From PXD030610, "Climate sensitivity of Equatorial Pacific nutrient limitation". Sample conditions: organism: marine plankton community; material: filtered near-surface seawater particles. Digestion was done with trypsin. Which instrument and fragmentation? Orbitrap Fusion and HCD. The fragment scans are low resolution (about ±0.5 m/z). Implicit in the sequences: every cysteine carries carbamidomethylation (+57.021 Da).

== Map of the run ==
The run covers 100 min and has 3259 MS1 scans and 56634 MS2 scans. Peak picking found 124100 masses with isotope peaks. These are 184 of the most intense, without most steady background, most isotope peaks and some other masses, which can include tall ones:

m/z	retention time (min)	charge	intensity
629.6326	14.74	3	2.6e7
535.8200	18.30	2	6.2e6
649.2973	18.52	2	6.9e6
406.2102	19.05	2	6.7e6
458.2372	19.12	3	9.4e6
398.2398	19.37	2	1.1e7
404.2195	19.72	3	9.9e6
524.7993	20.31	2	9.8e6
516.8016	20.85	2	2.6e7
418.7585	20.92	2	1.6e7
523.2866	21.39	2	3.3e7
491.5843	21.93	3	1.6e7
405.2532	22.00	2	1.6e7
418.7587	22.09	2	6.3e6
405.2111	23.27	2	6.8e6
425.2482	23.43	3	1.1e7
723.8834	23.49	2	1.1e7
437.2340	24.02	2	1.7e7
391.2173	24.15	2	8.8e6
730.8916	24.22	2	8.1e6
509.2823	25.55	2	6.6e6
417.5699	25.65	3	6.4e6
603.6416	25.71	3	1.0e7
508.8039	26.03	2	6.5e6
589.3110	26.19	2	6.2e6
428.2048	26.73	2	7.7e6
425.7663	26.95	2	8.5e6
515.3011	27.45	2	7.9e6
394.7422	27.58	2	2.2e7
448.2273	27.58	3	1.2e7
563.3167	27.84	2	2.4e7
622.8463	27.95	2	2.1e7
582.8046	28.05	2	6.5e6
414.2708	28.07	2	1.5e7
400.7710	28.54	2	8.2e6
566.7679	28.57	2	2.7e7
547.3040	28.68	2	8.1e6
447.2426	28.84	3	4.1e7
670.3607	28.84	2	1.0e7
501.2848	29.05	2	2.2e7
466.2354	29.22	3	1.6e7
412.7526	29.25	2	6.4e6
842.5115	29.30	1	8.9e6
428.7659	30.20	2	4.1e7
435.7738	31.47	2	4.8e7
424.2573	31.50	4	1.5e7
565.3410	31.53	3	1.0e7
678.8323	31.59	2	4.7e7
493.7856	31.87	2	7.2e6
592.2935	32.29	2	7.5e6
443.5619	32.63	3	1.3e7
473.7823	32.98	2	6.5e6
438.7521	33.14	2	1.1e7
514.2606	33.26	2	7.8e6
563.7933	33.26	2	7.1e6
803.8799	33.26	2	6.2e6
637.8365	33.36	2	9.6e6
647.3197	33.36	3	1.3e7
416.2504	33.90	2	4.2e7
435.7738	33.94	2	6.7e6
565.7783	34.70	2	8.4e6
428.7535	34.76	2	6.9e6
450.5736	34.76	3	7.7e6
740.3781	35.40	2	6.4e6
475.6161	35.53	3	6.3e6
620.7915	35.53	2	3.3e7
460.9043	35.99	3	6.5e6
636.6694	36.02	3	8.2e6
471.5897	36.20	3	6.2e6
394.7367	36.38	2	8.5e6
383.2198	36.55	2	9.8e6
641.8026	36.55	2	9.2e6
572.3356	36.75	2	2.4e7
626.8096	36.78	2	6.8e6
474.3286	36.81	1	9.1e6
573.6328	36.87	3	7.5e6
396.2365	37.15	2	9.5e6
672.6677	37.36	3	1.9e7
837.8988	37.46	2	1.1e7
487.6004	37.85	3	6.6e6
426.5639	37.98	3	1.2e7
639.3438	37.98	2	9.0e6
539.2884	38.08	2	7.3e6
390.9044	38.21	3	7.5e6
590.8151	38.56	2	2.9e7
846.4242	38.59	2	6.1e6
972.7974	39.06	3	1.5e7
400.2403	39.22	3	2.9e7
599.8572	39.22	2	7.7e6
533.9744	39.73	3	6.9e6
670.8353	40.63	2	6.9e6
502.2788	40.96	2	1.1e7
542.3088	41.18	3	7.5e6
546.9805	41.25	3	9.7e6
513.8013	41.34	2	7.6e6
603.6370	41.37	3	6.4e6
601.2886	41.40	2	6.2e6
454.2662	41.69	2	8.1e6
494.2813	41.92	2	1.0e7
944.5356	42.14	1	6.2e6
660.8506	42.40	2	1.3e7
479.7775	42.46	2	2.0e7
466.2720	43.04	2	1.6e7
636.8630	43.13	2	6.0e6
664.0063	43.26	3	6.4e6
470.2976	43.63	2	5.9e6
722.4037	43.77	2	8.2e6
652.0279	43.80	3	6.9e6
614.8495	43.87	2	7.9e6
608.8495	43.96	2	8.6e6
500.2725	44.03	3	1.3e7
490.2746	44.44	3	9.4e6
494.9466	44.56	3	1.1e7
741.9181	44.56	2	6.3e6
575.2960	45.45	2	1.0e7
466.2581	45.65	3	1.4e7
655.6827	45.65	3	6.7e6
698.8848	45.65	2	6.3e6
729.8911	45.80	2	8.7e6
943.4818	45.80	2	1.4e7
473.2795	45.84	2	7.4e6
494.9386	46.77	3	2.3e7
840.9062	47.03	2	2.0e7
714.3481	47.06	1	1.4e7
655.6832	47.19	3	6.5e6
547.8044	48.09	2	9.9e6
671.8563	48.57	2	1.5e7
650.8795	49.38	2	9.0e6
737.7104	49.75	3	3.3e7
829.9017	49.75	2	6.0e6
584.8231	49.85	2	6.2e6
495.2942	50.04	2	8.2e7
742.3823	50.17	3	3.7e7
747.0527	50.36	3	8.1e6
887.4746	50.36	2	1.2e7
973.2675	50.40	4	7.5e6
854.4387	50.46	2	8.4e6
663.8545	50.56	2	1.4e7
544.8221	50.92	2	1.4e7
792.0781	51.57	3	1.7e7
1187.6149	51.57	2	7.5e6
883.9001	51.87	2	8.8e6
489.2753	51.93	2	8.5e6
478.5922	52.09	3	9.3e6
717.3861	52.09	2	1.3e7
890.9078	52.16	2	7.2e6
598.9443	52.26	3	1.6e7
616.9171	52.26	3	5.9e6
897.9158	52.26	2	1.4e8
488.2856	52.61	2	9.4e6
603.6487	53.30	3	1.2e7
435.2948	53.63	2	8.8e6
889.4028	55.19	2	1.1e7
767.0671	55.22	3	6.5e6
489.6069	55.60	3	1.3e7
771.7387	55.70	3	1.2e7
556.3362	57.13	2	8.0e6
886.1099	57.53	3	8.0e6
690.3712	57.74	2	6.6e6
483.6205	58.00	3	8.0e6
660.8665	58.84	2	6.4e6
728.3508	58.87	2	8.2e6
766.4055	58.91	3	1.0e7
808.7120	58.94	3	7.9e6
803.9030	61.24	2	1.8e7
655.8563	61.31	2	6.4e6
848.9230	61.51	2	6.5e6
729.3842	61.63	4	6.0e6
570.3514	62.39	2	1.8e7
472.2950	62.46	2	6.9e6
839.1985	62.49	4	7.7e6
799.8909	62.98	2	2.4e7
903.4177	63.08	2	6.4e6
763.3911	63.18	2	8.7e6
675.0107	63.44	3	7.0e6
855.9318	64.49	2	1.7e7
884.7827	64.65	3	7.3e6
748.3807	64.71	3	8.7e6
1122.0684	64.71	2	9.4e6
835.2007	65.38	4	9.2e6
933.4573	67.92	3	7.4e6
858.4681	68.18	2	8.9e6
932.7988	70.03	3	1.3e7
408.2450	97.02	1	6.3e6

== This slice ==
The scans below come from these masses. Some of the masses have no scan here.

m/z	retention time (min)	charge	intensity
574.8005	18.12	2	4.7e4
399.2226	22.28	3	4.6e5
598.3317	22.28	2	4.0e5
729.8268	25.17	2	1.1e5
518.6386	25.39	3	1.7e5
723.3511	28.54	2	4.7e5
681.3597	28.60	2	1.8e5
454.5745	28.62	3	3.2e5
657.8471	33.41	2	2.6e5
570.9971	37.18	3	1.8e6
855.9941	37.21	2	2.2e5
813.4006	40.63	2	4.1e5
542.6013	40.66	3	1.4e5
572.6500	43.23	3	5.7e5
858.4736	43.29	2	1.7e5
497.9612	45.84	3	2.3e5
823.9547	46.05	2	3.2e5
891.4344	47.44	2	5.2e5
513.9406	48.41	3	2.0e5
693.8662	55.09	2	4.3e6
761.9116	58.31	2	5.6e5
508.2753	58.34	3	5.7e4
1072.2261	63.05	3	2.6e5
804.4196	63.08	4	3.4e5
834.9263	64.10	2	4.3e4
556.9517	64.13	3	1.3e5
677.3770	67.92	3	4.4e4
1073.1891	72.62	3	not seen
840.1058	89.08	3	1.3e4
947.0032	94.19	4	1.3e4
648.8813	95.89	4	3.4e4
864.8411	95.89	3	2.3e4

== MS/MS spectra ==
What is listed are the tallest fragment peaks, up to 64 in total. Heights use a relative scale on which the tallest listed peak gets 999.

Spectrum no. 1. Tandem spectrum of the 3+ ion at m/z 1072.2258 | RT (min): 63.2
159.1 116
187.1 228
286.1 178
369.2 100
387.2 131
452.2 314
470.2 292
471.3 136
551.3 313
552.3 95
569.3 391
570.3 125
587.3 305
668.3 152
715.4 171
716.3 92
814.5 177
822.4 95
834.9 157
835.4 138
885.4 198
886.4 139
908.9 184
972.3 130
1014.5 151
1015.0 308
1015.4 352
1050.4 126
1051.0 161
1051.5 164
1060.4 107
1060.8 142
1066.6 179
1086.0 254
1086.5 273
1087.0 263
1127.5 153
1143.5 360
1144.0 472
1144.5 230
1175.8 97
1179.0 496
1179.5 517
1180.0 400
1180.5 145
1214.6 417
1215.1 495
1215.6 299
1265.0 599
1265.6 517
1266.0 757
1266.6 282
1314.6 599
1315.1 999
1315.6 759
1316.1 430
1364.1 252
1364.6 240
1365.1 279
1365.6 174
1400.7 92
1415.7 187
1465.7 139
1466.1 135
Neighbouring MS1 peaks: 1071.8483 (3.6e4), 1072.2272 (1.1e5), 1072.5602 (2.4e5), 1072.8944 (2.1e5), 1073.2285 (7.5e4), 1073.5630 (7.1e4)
Peaks accounted for:
* 715.4 = y6
* 814.5 = y7
* 885.4 = y8
* 1014.5 = y9
* 1127.5 = y10
* 834.9 = y15++
* 908.9 = y16++
* 1015.4 = y18++
* 1051.0 = y19++
* 1086.5 = y20++
* 1144.0 = y21++
* 1179.5 = y22++
* 1215.1 = y23++
* 1265.0 = y24++
* 1364.1 = y26++
* 1465.7 = y28++
* 187.1 = b2
* 286.1 = b3
* 387.2 = b4
* 822.4 = b17++
* 1400.7 = b28++
* 369.2 = b4-H2O
* 470.2 = b5-H2O
* 668.3 = b7-H2O
* 159.1 = a2
* 569.3 = y5-H2O or b6-H2O
* 587.3 = y5 or b6
* 1314.6 = y25++ or b26++
* 716.3 = y6 isotope
* 886.4 = y8 isotope
Candidates:
  SVVTTVVTAADAAGRFPSQNDLEAVQGNIQR (99%)

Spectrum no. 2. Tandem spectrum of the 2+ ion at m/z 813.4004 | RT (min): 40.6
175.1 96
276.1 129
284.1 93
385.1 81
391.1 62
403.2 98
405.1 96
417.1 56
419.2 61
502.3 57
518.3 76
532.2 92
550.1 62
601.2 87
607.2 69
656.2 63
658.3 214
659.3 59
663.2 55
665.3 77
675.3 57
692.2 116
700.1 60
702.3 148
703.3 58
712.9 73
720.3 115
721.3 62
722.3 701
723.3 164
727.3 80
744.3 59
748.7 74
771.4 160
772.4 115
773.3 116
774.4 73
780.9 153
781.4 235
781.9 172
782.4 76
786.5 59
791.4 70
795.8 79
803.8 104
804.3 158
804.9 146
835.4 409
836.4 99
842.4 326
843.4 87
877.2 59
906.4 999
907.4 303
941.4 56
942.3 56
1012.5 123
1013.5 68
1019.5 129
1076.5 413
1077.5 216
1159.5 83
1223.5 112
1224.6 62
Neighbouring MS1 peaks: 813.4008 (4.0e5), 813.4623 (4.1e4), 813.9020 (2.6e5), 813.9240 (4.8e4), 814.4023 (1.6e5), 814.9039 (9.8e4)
Peaks accounted for:
* 175.1 = y1
* 276.1 = y2
* 405.1 = y3
* 518.3 = y4
* 665.3 = y5
* 722.3 = y6
* 835.4 = y7
* 906.4 = y8
* 1019.5 = y9
* 1076.5 = y10
* 1223.5 = y11
* 727.3 = y13++
* 403.2 = b4
* 550.1 = b5
* 607.2 = b6
* 720.3 = b7
* 791.4 = b8
* 284.1 = b3-H2O
* 385.1 = b4-H2O
* 532.2 = b5-H2O
* 702.3 = b7-H2O
* 773.3 = b8-H2O
* 804.3 = precursor-H2O++
* 703.3 = b7-H2O isotope
* 721.3 = b7 isotope
* 723.3 = y6 isotope
* 774.4 = b8-H2O isotope
* 836.4 = y7 isotope
* 907.4 = y8 isotope
* 1077.5 = y10 isotope
* 1224.6 = y11 isotope
Candidates:
  ATETM(ox)GIALGM(ox)IETR (99%)

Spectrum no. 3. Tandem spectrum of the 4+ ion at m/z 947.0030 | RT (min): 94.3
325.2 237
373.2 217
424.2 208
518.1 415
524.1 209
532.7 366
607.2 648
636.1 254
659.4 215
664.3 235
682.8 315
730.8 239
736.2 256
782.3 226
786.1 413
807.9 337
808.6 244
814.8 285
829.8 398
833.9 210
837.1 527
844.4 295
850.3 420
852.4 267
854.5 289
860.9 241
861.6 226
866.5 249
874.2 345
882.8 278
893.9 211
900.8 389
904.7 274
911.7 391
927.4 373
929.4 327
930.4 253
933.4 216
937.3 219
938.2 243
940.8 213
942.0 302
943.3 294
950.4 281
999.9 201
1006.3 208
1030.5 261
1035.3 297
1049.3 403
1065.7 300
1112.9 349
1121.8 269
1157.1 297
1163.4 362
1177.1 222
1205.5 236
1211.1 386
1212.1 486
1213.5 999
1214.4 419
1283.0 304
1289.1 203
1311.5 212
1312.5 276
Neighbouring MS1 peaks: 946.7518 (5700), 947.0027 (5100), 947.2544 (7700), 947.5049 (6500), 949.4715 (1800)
Peaks accounted for:
* 1213.5 = y10
* 607.2 = y10++
* 943.3 = y17++
* 999.9 = y18++
* 1049.3 = y19++
* 1112.9 = y20++
* 1211.1 = y22++
* 807.9 = y22+++
* 1311.5 = y24++
* 1035.3 = b9
* 518.1 = b9++
* 1163.4 = b10
* 730.8 = b13++
* 844.4 = b15++
* 893.9 = b16++
* 1065.7 = b29+++
* 950.4 = b17++ or y26+++
* 1214.4 = y10 isotope
Candidates:
  VPPHQVDYVQLSPVQVISVATSLIPFLEHDDANR with an M+1 precursor (90%)

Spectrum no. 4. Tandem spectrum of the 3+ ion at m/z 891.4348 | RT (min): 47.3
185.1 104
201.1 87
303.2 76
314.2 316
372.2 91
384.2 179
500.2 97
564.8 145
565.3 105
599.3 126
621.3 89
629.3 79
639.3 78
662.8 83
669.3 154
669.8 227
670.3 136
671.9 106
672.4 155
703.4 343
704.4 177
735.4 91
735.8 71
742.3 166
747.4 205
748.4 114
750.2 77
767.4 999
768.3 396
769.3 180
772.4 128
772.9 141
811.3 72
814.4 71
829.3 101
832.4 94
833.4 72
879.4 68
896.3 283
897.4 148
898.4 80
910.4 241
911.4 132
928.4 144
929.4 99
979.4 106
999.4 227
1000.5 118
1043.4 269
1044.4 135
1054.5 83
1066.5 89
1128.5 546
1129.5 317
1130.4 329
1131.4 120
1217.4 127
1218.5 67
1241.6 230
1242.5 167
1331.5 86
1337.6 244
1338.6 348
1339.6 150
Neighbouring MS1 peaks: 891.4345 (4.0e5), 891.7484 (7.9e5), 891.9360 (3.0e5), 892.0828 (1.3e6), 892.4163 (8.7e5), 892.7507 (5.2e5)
Peaks accounted for:
* 372.2 = b3
* 629.3 = b5
* 742.3 = b6
* 829.3 = b7
* 928.4 = b8
* 999.4 = b9
* 500.2 = b9++
* 1128.5 = b10
* 564.8 = b10++
* 1241.6 = b11
* 621.3 = b11++
* 671.9 = b12++
* 772.9 = b14++
* 811.3 = b7-H2O
* 910.4 = b8-H2O
* 662.8 = b12-H2O++
* 929.4 = b8 isotope
* 1000.5 = b9 isotope
* 1129.5 = b10 isotope
* 1242.5 = b11 isotope
Candidates:
  AYHEQLSVAEITNSVFEPAGM(ox)MTK with an M+3 precursor (60%)
  AYHEQLSVAEITNSVFEPAGMM(ox)TK with an M+3 precursor (40%)

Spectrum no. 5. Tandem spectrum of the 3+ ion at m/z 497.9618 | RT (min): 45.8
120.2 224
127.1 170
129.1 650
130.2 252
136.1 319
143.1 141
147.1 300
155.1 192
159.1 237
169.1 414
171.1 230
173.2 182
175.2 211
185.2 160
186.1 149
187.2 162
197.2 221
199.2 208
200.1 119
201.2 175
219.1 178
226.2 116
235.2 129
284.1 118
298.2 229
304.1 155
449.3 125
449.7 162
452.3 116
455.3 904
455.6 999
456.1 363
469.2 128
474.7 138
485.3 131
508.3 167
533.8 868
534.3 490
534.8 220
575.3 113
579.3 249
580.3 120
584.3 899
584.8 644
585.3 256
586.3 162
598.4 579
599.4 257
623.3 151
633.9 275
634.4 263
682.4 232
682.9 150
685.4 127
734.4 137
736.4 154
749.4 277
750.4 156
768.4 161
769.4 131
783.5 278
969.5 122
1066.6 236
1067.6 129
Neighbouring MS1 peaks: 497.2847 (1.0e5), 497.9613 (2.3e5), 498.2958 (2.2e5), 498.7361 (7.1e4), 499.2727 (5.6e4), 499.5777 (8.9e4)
Peaks accounted for:
* 147.1 = y1
* 598.4 = y6
* 783.5 = y8
* 969.5 = y9
* 485.3 = y9++
* 1066.6 = y10
* 533.8 = y10++
* 584.3 = y11++
* 633.9 = y12++
* 682.4 = y13++
* 455.6 = y13+++
* 129.1 = b2
* 226.2 = b3
* 159.1 = immonium W
* 599.4 = y6 isotope
* 1067.6 = y10 isotope
Candidates:
  AGPVTPWGKPALGLK (99%)

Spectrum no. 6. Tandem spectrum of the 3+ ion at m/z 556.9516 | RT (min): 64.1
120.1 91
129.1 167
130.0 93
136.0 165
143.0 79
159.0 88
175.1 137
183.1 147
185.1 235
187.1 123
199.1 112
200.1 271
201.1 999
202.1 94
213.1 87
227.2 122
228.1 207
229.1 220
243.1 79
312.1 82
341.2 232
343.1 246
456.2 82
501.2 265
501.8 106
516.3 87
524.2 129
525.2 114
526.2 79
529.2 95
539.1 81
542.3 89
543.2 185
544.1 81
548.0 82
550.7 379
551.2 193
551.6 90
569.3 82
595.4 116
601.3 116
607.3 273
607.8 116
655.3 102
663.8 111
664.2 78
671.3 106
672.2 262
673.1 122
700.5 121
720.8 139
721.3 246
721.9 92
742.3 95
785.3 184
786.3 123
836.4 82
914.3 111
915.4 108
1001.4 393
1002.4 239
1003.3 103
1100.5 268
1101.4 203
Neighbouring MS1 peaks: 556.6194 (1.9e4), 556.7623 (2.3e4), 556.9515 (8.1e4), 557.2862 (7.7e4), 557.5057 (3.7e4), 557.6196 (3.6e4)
Peaks accounted for:
* 175.1 = y1
* 312.1 = y2
* 543.2 = y4
* 672.2 = y5
* 785.3 = y6
* 914.3 = y7
* 1001.4 = y8
* 501.2 = y8++
* 1100.5 = y9
* 550.7 = y9++
* 607.3 = y10++
* 663.8 = y11++
* 721.3 = y12++
* 229.1 = b2
* 343.1 = b3
* 456.2 = b4
* 569.3 = b5
* 201.1 = a2
* 544.1 = y4 isotope
* 673.1 = y5 isotope
* 1002.4 = y8 isotope
* 1101.4 = y9 isotope
Candidates:
  DLNLIVSELEACHR (99%)

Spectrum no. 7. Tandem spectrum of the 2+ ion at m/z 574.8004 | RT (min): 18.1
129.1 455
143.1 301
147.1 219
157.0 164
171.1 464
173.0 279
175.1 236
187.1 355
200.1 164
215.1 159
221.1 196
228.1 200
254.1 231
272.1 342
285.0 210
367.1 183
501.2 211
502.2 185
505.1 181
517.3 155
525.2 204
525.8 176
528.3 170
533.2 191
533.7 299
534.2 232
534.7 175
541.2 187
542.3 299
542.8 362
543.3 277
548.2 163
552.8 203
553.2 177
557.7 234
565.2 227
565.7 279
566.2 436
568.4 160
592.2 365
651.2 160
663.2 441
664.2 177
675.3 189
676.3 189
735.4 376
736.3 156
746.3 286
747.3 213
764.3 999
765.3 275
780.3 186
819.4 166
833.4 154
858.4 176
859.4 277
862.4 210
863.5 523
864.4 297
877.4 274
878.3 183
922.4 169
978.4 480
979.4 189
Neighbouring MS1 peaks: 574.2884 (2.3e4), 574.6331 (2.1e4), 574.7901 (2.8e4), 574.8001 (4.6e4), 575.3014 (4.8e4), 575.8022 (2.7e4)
Peaks accounted for: nothing assigned
Candidates: none found

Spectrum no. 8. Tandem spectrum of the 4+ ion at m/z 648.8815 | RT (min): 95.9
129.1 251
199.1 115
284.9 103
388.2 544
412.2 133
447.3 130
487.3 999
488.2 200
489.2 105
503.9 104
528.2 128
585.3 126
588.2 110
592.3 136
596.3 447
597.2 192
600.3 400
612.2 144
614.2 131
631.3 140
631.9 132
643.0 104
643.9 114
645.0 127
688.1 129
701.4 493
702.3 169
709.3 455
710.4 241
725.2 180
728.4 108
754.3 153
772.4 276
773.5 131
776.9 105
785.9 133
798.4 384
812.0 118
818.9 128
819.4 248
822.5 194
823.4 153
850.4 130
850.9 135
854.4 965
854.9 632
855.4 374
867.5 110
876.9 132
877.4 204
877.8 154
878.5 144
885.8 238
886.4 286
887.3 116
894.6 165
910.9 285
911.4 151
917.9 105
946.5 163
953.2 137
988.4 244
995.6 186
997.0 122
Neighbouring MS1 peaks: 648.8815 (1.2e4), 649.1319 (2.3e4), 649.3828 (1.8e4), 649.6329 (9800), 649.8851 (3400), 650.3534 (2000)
Peaks accounted for:
* 388.2 = y3
* 487.3 = y4
* 600.3 = y5
* 701.4 = y6
* 772.4 = y7
* 728.4 = y13++
* 785.9 = y14++
* 850.9 = y15++
* 886.4 = y16++
* 596.3 = b6
* 709.3 = b7
* 822.5 = b8
* 447.3 = b9++
* 819.4 = b15++
* 854.4 = b16++
* 946.5 = b18++
* 997.0 = b19++
* 867.5 = y8-H2O
* 754.3 = b14++ or y7-H2O
* 488.2 = y4 isotope
* 597.2 = b6 isotope
* 702.3 = y6 isotope
* 710.4 = b7 isotope
* 773.5 = y7 isotope
Candidates:
  TGKPLVIIAEDIEKEALATLVVNR (99%)

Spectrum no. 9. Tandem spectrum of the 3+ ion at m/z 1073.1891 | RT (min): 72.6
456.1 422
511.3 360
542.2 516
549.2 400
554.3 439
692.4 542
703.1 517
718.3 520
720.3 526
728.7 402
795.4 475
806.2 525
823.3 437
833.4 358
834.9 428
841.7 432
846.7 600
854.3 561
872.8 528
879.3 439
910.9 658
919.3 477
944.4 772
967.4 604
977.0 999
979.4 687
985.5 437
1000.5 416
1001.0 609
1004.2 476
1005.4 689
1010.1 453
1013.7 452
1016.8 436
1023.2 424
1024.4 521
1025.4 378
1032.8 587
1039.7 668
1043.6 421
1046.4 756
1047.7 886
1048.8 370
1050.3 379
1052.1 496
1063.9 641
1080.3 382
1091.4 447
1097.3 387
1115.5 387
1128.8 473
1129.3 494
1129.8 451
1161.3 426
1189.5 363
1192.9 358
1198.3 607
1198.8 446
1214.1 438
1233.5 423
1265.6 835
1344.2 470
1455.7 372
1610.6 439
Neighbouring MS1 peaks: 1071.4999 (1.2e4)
Peaks accounted for: nothing assigned
Candidates: unknown

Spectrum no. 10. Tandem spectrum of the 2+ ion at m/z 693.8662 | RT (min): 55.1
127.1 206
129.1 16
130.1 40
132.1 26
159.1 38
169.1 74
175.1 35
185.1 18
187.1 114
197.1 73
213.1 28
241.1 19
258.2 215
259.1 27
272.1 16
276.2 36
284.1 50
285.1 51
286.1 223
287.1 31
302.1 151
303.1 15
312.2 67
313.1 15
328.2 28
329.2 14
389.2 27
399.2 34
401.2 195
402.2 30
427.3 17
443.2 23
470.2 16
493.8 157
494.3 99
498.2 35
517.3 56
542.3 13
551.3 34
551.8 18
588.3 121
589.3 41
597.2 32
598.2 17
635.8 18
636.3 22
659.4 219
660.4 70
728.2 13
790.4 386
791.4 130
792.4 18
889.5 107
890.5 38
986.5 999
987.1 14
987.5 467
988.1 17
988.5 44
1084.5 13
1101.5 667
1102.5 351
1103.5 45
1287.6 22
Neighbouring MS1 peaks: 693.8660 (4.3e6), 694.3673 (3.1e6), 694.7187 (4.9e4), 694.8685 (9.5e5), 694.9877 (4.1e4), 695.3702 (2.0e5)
Peaks accounted for:
* 175.1 = y1
* 597.2 = y5
* 986.5 = y8
* 790.4 = b6
* 401.2 = y3 or b3
* 493.8 = y8++ or b8++
* 889.5 = y7 or b7
* 791.4 = b6 isotope
Candidates:
  LRMPYEVPEPR (65%)

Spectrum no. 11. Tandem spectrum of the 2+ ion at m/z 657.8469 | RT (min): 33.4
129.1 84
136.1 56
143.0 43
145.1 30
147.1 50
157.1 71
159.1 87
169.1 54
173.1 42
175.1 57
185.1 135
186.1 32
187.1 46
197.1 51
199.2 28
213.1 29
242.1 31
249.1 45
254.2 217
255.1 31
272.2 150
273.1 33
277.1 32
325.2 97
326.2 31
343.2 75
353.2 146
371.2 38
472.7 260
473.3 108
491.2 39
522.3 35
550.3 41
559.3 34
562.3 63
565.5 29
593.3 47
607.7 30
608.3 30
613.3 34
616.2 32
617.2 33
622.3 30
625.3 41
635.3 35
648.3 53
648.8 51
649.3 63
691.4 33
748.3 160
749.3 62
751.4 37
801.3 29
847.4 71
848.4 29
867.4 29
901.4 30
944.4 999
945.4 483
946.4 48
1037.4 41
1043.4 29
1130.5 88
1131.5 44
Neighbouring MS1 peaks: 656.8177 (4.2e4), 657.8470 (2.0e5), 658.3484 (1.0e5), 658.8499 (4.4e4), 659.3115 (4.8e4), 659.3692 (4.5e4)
Peaks accounted for:
* 175.1 = y1
* 491.2 = y4
* 562.3 = y5
* 691.4 = y6
* 748.3 = y7
* 847.4 = y8
* 944.4 = y9
* 472.7 = y9++
* 1043.4 = y10
* 522.3 = y10++
* 1130.5 = y11
* 185.1 = b2
* 272.2 = b3
* 371.2 = b4
* 254.2 = b3-H2O
* 353.2 = b4-H2O
* 648.8 = precursor-H2O++
* 749.3 = y7 isotope
* 848.4 = y8 isotope
* 945.4 = y9 isotope
* 1131.5 = y11 isotope
Candidates:
  IASVPVGEAMQGR (99%)

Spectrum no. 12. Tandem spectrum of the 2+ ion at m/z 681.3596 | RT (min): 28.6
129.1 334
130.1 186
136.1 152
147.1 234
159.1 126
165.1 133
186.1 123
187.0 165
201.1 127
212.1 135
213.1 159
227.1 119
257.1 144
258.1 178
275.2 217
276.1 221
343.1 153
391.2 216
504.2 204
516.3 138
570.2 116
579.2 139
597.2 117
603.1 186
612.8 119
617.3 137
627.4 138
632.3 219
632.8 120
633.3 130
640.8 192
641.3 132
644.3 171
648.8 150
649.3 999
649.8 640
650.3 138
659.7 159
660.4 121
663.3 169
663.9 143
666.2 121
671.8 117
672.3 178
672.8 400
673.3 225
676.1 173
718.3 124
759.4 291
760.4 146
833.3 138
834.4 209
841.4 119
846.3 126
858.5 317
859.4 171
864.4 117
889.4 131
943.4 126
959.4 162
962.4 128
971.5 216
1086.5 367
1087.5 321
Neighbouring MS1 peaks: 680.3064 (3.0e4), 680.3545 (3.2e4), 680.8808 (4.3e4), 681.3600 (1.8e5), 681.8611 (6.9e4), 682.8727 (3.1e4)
Peaks accounted for:
* 147.1 = y1
* 275.2 = y2
* 516.3 = y4
* 644.3 = y5
* 759.4 = y6
* 858.5 = y7
* 971.5 = y8
* 1086.5 = y9
* 276.1 = b2
* 391.2 = b3
* 504.2 = b4
* 718.3 = b6
* 846.3 = b7
* 959.4 = b8
* 129.1 = y1-H2O
* 257.1 = y2-H2O
* 627.4 = y5-NH3
* 841.4 = y7-NH3
* 258.1 = y2-NH3 or b2-H2O
* 672.3 = precursor-H2O++
* 760.4 = y6 isotope
* 859.4 = y7 isotope
Candidates:
  M(ox)QDLVDKLQQK (99%)

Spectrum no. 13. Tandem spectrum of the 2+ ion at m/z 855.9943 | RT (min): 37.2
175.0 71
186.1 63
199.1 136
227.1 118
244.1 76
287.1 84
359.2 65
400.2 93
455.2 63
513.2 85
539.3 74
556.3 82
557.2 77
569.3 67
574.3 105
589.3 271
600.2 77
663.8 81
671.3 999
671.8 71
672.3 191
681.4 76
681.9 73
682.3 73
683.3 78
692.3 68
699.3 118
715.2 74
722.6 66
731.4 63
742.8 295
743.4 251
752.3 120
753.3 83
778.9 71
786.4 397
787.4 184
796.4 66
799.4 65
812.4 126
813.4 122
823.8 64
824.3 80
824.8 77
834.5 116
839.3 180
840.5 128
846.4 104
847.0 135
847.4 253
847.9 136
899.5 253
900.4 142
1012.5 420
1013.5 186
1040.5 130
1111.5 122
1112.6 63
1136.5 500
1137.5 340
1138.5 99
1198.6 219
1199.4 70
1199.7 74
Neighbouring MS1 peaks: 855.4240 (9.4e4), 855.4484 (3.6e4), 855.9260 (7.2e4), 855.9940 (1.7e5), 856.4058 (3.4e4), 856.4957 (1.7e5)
Peaks accounted for:
* 244.1 = y2
* 400.2 = y3
* 574.3 = y5
* 671.3 = y6
* 786.4 = y7
* 899.5 = y8
* 1012.5 = y9
* 1111.5 = y10
* 1198.6 = y11
* 663.8 = y12++
* 692.3 = y13++
* 742.8 = y14++
* 799.4 = y15++
* 227.1 = b2
* 513.2 = b5
* 600.2 = b6
* 699.3 = b7
* 812.4 = b8
* 1040.5 = b10
* 681.4 = b7-H2O
* 199.1 = a2
* 556.3 = y10++ or y5-H2O
* 847.0 = precursor-H2O++
* 787.4 = y7 isotope
* 900.4 = y8 isotope
* 1013.5 = y9 isotope
* 1112.6 = y10 isotope
Candidates:
  IITGQSVLIDPSSRPK (99%)

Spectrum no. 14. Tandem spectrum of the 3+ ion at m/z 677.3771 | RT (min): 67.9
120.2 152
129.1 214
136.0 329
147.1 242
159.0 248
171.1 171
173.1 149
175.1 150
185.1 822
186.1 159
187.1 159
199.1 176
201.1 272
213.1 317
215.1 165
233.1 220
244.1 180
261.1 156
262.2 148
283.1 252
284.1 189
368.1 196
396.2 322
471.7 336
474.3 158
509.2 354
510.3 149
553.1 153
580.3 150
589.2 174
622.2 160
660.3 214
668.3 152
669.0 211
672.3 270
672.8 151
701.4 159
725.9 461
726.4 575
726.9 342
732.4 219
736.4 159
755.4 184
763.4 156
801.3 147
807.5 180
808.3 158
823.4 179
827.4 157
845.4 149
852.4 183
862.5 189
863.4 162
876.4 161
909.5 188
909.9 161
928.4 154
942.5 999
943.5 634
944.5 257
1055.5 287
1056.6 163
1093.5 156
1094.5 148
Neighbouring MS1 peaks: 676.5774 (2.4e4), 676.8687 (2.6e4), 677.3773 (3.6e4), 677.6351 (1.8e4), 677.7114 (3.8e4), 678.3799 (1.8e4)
Peaks accounted for:
* 147.1 = y1
* 284.1 = y2
* 732.4 = y6
* 845.4 = y7
* 942.5 = y8
* 471.7 = y8++
* 1055.5 = y9
* 726.4 = y14++
* 807.5 = y15++
* 909.5 = y17++
* 213.1 = b2
* 580.3 = b5
* 862.5 = b9
* 185.1 = a2
* 763.4 = a8
* 120.2 = immonium F
* 136.0 = immonium Y
* 943.5 = y8 isotope
* 1056.6 = y9 isotope
Candidates:
  VIFGYPGGAILPIYDAVHK (99%)

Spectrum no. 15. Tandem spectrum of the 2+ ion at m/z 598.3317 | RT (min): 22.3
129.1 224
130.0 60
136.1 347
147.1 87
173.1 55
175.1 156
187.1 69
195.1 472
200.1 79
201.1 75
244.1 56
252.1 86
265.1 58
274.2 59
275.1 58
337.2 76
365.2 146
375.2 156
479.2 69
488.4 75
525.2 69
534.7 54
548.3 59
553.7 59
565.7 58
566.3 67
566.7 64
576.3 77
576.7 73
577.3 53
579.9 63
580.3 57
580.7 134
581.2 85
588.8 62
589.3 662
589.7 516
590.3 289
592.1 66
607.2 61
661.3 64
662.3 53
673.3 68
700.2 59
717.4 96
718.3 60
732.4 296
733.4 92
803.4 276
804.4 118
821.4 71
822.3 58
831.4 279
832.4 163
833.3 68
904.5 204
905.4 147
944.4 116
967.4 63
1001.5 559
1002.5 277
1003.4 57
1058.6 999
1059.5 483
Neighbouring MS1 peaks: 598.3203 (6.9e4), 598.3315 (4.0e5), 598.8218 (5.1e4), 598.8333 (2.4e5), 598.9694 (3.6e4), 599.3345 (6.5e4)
Peaks accounted for:
* 175.1 = y1
* 274.2 = y2
* 375.2 = y3
* 488.4 = y4
* 717.4 = y6
* 831.4 = y7
* 944.4 = y8
* 1001.5 = y9
* 1058.6 = y10
* 195.1 = b2
* 252.1 = b3
* 365.2 = b4
* 479.2 = b5
* 607.2 = b6
* 821.4 = b8
* 803.4 = b8-H2O
* 904.5 = b9-H2O
* 337.2 = a4
* 832.4 = y7 isotope
* 1002.5 = y9 isotope
* 1059.5 = y10 isotope
Candidates:
  HGGINQTITVR (99%)

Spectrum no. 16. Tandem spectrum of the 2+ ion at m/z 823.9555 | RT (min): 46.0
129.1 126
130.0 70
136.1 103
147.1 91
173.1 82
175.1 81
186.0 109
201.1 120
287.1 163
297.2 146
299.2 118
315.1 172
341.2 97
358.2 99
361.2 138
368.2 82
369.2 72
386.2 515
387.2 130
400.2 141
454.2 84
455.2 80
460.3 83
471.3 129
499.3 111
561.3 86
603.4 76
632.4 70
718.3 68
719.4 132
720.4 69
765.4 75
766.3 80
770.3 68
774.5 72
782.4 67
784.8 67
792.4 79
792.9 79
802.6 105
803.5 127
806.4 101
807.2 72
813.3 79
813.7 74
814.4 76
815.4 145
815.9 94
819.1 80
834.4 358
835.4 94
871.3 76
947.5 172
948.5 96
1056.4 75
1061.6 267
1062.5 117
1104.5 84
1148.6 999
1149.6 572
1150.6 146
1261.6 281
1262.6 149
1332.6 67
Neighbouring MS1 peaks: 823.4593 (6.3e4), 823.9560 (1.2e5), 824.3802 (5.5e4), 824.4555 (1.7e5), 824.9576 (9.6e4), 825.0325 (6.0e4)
Peaks accounted for:
* 147.1 = y1
* 361.2 = y3
* 460.3 = y4
* 561.3 = y5
* 632.4 = y6
* 719.4 = y7
* 834.4 = y8
* 947.5 = y9
* 1061.6 = y10
* 1148.6 = y11
* 1261.6 = y12
* 1332.6 = y13
* 774.5 = y15++
* 201.1 = b2
* 315.1 = b3
* 386.2 = b4
* 499.3 = b5
* 813.3 = b8
* 129.1 = y1-H2O
* 765.4 = y15-H2O++
* 297.2 = b3-H2O
* 368.2 = b4-H2O
* 173.1 = a2
* 287.1 = a3
* 358.2 = a4
* 471.3 = a5
* 387.2 = b4 isotope
* 720.4 = y7 isotope
* 835.4 = y8 isotope
* 948.5 = y9 isotope
* 1062.5 = y10 isotope
* 1149.6 = y11 isotope
* 1262.6 = y12 isotope
Candidates:
  VTNAISNIDSATVTLK (99%)

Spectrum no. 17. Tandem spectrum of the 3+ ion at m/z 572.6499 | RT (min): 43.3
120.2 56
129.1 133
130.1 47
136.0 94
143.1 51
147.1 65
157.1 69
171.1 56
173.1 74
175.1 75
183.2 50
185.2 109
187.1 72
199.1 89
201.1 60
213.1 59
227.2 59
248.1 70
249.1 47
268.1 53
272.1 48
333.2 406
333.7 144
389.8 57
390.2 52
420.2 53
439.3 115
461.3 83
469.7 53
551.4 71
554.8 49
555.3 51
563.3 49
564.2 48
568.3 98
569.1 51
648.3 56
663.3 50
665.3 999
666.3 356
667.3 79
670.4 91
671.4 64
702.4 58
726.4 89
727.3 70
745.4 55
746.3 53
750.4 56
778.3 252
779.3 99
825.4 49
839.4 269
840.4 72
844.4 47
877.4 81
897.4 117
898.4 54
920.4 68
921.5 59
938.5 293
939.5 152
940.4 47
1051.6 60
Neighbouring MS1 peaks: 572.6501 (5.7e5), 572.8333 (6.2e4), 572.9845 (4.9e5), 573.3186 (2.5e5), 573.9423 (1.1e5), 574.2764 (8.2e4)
Peaks accounted for:
* 147.1 = y1
* 554.8 = y9++
* 390.2 = b3
* 461.3 = b4
* 129.1 = y1-H2O
* 333.2 = y5++ or b6++
* 665.3 = y5 or b6
* 778.3 = b7 or y6
* 938.5 = y7 or b8
* 136.0 = immonium Y
Candidates:
  FLEAFGICIKYNLK (90%)

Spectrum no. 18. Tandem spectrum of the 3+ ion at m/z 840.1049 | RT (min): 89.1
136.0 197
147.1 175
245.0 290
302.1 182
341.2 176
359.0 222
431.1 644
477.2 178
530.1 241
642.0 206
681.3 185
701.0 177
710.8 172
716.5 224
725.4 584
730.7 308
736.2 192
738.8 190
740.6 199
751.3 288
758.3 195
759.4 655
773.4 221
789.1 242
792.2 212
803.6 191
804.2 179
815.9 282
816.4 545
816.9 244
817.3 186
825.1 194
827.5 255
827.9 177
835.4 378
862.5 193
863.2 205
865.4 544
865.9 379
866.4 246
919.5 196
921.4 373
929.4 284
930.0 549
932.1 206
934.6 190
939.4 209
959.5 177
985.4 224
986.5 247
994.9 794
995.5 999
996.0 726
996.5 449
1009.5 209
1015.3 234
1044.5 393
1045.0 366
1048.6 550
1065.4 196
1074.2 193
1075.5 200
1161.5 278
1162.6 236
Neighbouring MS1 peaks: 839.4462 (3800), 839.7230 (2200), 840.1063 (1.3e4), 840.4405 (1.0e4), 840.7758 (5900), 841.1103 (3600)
Peaks accounted for:
* 725.4 = y6
* 862.5 = y7
* 919.5 = y8
* 1048.6 = y9
* 1161.5 = y10
* 759.4 = y13++
* 815.9 = y14++
* 865.4 = y15++
* 930.0 = y16++
* 995.5 = y17++
* 1044.5 = y18++
* 302.1 = b3
* 431.1 = b4
* 530.1 = b5
* 789.1 = b7
* 736.2 = b13++
* 1162.6 = y10 isotope
Candidates:
  ADDEVMQVLQEVIEGHPILLNR (99%)

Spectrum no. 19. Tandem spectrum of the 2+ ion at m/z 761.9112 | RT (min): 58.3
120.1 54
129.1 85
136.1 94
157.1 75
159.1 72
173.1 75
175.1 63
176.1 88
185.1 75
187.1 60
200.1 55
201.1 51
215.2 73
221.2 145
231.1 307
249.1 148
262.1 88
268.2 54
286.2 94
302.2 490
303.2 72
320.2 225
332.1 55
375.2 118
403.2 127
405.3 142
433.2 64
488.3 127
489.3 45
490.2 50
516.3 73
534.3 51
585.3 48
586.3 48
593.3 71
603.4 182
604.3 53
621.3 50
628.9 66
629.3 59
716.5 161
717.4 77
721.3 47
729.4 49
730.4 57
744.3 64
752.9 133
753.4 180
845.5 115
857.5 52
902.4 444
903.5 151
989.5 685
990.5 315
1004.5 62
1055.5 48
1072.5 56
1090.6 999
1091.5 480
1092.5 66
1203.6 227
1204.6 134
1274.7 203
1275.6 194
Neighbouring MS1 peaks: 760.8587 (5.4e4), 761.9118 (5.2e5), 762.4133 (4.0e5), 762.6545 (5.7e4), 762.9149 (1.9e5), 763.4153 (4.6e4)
Peaks accounted for:
* 175.1 = y1
* 262.1 = y2
* 375.2 = y3
* 488.3 = y4
* 603.4 = y5
* 716.5 = y6
* 845.5 = y7
* 902.4 = y8
* 989.5 = y9
* 1090.6 = y10
* 1203.6 = y11
* 1274.7 = y12
* 249.1 = b2
* 320.2 = b3
* 433.2 = b4
* 534.3 = b5
* 621.3 = b6
* 157.1 = y1-H2O
* 585.3 = y5-H2O
* 586.3 = y5-NH3
* 1072.5 = y10-H2O
* 628.9 = y12-H2O++
* 231.1 = b2-H2O
* 302.2 = b3-H2O
* 516.3 = b5-H2O
* 221.2 = a2
* 405.3 = a4
* 593.3 = a6
* 752.9 = precursor-H2O++
* 489.3 = y4 isotope
* 604.3 = y5 isotope
* 717.4 = y6 isotope
* 903.5 = y8 isotope
* 990.5 = y9 isotope
* 1091.5 = y10 isotope
* 1204.6 = y11 isotope
* 1275.6 = y12 isotope
Candidates:
  FTALTSGEIDILSR (99%)

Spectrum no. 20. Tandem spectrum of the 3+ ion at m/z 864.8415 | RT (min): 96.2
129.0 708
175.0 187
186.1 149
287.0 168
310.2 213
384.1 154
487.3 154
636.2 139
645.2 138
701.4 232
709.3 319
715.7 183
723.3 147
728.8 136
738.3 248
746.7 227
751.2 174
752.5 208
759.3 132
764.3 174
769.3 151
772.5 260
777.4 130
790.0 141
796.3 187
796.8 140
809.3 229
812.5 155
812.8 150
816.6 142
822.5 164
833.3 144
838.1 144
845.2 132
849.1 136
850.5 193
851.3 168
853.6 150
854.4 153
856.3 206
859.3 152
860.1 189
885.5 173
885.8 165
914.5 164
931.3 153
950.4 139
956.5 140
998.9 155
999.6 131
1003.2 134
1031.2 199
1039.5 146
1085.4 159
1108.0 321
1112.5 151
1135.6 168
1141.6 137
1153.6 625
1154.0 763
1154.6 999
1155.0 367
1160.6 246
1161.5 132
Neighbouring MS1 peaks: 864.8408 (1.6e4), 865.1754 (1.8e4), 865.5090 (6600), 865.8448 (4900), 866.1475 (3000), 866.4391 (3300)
The same neutral mass as scan 8, in a different charge state and at about the same time. The peaks in common include that scan's b7, b8, b16++, y4, y6, y7, y13++ and y15++.
Peaks accounted for:
* 175.0 = y1
* 487.3 = y4
* 701.4 = y6
* 772.5 = y7
* 885.5 = y8
* 956.5 = y9
* 1085.4 = y10
* 728.8 = y13++
* 850.5 = y15++
* 885.8 = y16++
* 998.9 = y18++
* 1154.0 = y21++
* 287.0 = b3
* 384.1 = b4
* 709.3 = b7
* 822.5 = b8
* 854.4 = b16++
Candidates:
  TGKPLVIIAEDIEKEALATLVVNR (99%)

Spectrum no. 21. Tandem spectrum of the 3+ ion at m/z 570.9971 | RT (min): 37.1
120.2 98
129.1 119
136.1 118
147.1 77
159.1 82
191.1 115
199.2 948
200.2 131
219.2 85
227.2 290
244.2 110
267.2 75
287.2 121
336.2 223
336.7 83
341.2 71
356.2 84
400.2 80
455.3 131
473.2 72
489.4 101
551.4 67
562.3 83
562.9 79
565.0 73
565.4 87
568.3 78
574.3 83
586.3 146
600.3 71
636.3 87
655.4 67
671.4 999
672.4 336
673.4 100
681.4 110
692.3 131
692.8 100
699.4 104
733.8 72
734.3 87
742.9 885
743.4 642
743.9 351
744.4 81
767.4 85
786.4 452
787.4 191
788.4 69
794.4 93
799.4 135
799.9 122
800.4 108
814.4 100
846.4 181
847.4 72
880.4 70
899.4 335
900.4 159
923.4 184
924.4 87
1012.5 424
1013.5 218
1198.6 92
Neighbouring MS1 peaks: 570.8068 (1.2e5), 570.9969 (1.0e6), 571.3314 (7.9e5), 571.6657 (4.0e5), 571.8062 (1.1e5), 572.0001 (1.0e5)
Same neutral mass as scan 13, at another charge and at about the same time. Recurring here: that scan's y6, y7, y8, y9, y11, y13++, y14++ and y15++.
Peaks accounted for:
* 147.1 = y1
* 244.2 = y2
* 400.2 = y3
* 574.3 = y5
* 671.4 = y6
* 336.2 = y6++
* 786.4 = y7
* 899.4 = y8
* 1012.5 = y9
* 1198.6 = y11
* 692.3 = y13++
* 742.9 = y14++
* 799.4 = y15++
* 227.2 = b2
* 600.3 = b6
* 699.4 = b7
* 129.1 = y1-H2O
* 681.4 = b7-H2O
* 199.2 = a2
* 565.0 = precursor-H2O+++
* 672.4 = y6 isotope
* 787.4 = y7 isotope
* 900.4 = y8 isotope
* 1013.5 = y9 isotope
Candidates:
  IITGQSVLIDPSSRPK (99%)

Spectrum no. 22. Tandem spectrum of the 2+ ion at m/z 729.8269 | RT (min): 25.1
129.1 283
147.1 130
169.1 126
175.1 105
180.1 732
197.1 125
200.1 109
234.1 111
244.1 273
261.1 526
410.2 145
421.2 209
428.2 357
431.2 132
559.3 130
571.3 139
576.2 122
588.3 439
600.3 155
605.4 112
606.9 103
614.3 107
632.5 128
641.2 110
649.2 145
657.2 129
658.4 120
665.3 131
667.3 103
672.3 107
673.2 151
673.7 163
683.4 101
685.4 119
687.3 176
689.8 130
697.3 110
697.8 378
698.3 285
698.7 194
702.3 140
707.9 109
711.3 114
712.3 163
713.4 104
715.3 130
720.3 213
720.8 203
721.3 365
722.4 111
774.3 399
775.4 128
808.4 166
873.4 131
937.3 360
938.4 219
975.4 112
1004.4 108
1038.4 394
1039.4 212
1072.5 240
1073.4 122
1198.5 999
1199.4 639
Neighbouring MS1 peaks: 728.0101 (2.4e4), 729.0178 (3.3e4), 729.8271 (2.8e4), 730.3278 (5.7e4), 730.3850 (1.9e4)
Peaks accounted for:
* 147.1 = y1
* 244.1 = y2
* 428.2 = y4
* 588.3 = y5
* 687.3 = y6
* 774.3 = y7
* 937.3 = y8
* 1038.4 = y9
* 1198.5 = y10
* 673.2 = y11++
* 261.1 = b2
* 421.2 = b3
* 129.1 = y1-H2O
* 410.2 = y4-H2O
* 667.3 = b5-H2O
* 657.2 = a5
* 720.8 = precursor-H2O++
* 775.4 = y7 isotope
* 938.4 = y8 isotope
* 1039.4 = y9 isotope
* 1199.4 = y10 isotope
Candidates:
  IM(ox)CTYSVCPSPK (99%)

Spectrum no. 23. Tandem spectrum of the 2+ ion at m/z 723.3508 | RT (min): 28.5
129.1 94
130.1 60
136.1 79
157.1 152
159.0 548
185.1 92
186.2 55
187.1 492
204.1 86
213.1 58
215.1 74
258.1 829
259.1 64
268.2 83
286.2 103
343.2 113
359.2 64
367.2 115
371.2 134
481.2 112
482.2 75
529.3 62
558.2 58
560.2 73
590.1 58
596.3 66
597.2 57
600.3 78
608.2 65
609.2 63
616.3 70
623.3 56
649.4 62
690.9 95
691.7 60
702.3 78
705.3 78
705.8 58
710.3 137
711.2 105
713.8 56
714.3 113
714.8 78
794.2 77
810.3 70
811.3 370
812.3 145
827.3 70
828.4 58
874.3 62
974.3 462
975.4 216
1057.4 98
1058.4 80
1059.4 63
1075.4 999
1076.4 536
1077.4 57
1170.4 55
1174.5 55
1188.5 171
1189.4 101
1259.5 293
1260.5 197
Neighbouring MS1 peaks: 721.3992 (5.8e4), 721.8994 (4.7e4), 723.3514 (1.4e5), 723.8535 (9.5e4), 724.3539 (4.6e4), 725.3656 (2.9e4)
Peaks accounted for:
* 204.1 = y2
* 367.2 = y3
* 482.2 = y4
* 596.3 = y5
* 710.3 = y6
* 811.3 = y7
* 974.3 = y8
* 1075.4 = y9
* 1188.5 = y10
* 1259.5 = y11
* 187.1 = b2
* 258.1 = b3
* 371.2 = b4
* 129.1 = y1-H2O
* 794.2 = y7-NH3
* 1057.4 = y9-H2O
* 1170.4 = y10-H2O
* 159.0 = a2
* 343.2 = a4
* 714.3 = precursor-H2O++
* 136.1 = immonium Y
* 812.3 = y7 isotope
* 975.4 = y8 isotope
* 1076.4 = y9 isotope
* 1189.4 = y10 isotope
* 1260.5 = y11 isotope
Candidates:
  SVAITYTNNDYGK (99%)

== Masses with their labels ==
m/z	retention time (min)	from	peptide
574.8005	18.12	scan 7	not assigned
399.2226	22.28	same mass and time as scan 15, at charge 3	HGGINQTITVR
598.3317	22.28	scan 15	HGGINQTITVR
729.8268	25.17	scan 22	IM(ox)CTYSVCPSPK
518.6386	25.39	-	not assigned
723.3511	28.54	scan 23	SVAITYTNNDYGK
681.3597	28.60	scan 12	M(ox)QDLVDKLQQK
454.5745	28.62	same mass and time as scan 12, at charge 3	M(ox)QDLVDKLQQK
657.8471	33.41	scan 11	IASVPVGEAMQGR
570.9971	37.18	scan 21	IITGQSVLIDPSSRPK
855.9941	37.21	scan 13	IITGQSVLIDPSSRPK
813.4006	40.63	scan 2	ATETM(ox)GIALGM(ox)IETR
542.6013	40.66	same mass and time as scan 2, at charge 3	ATETM(ox)GIALGM(ox)IETR
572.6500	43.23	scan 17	FLEAFGICIKYNLK
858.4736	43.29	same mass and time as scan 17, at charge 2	FLEAFGICIKYNLK
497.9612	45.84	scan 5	AGPVTPWGKPALGLK
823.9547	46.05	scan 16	VTNAISNIDSATVTLK
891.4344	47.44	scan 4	AYHEQLSVAEITNSVFEPAGM(ox)MTK with an M+3 precursor (site uncertain)
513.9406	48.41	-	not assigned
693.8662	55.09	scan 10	LRMPYEVPEPR (uncertain)
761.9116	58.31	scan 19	FTALTSGEIDILSR
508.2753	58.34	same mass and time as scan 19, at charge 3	FTALTSGEIDILSR
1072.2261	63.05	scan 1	SVVTTVVTAADAAGRFPSQNDLEAVQGNIQR
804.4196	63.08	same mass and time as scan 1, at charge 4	SVVTTVVTAADAAGRFPSQNDLEAVQGNIQR
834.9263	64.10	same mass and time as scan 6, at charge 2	DLNLIVSELEACHR
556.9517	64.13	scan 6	DLNLIVSELEACHR
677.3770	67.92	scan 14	VIFGYPGGAILPIYDAVHK
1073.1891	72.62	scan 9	not assigned
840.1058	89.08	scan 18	ADDEVMQVLQEVIEGHPILLNR
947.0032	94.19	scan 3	VPPHQVDYVQLSPVQVISVATSLIPFLEHDDANR with an M+1 precursor
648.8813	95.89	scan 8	TGKPLVIIAEDIEKEALATLVVNR
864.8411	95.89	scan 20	TGKPLVIIAEDIEKEALATLVVNR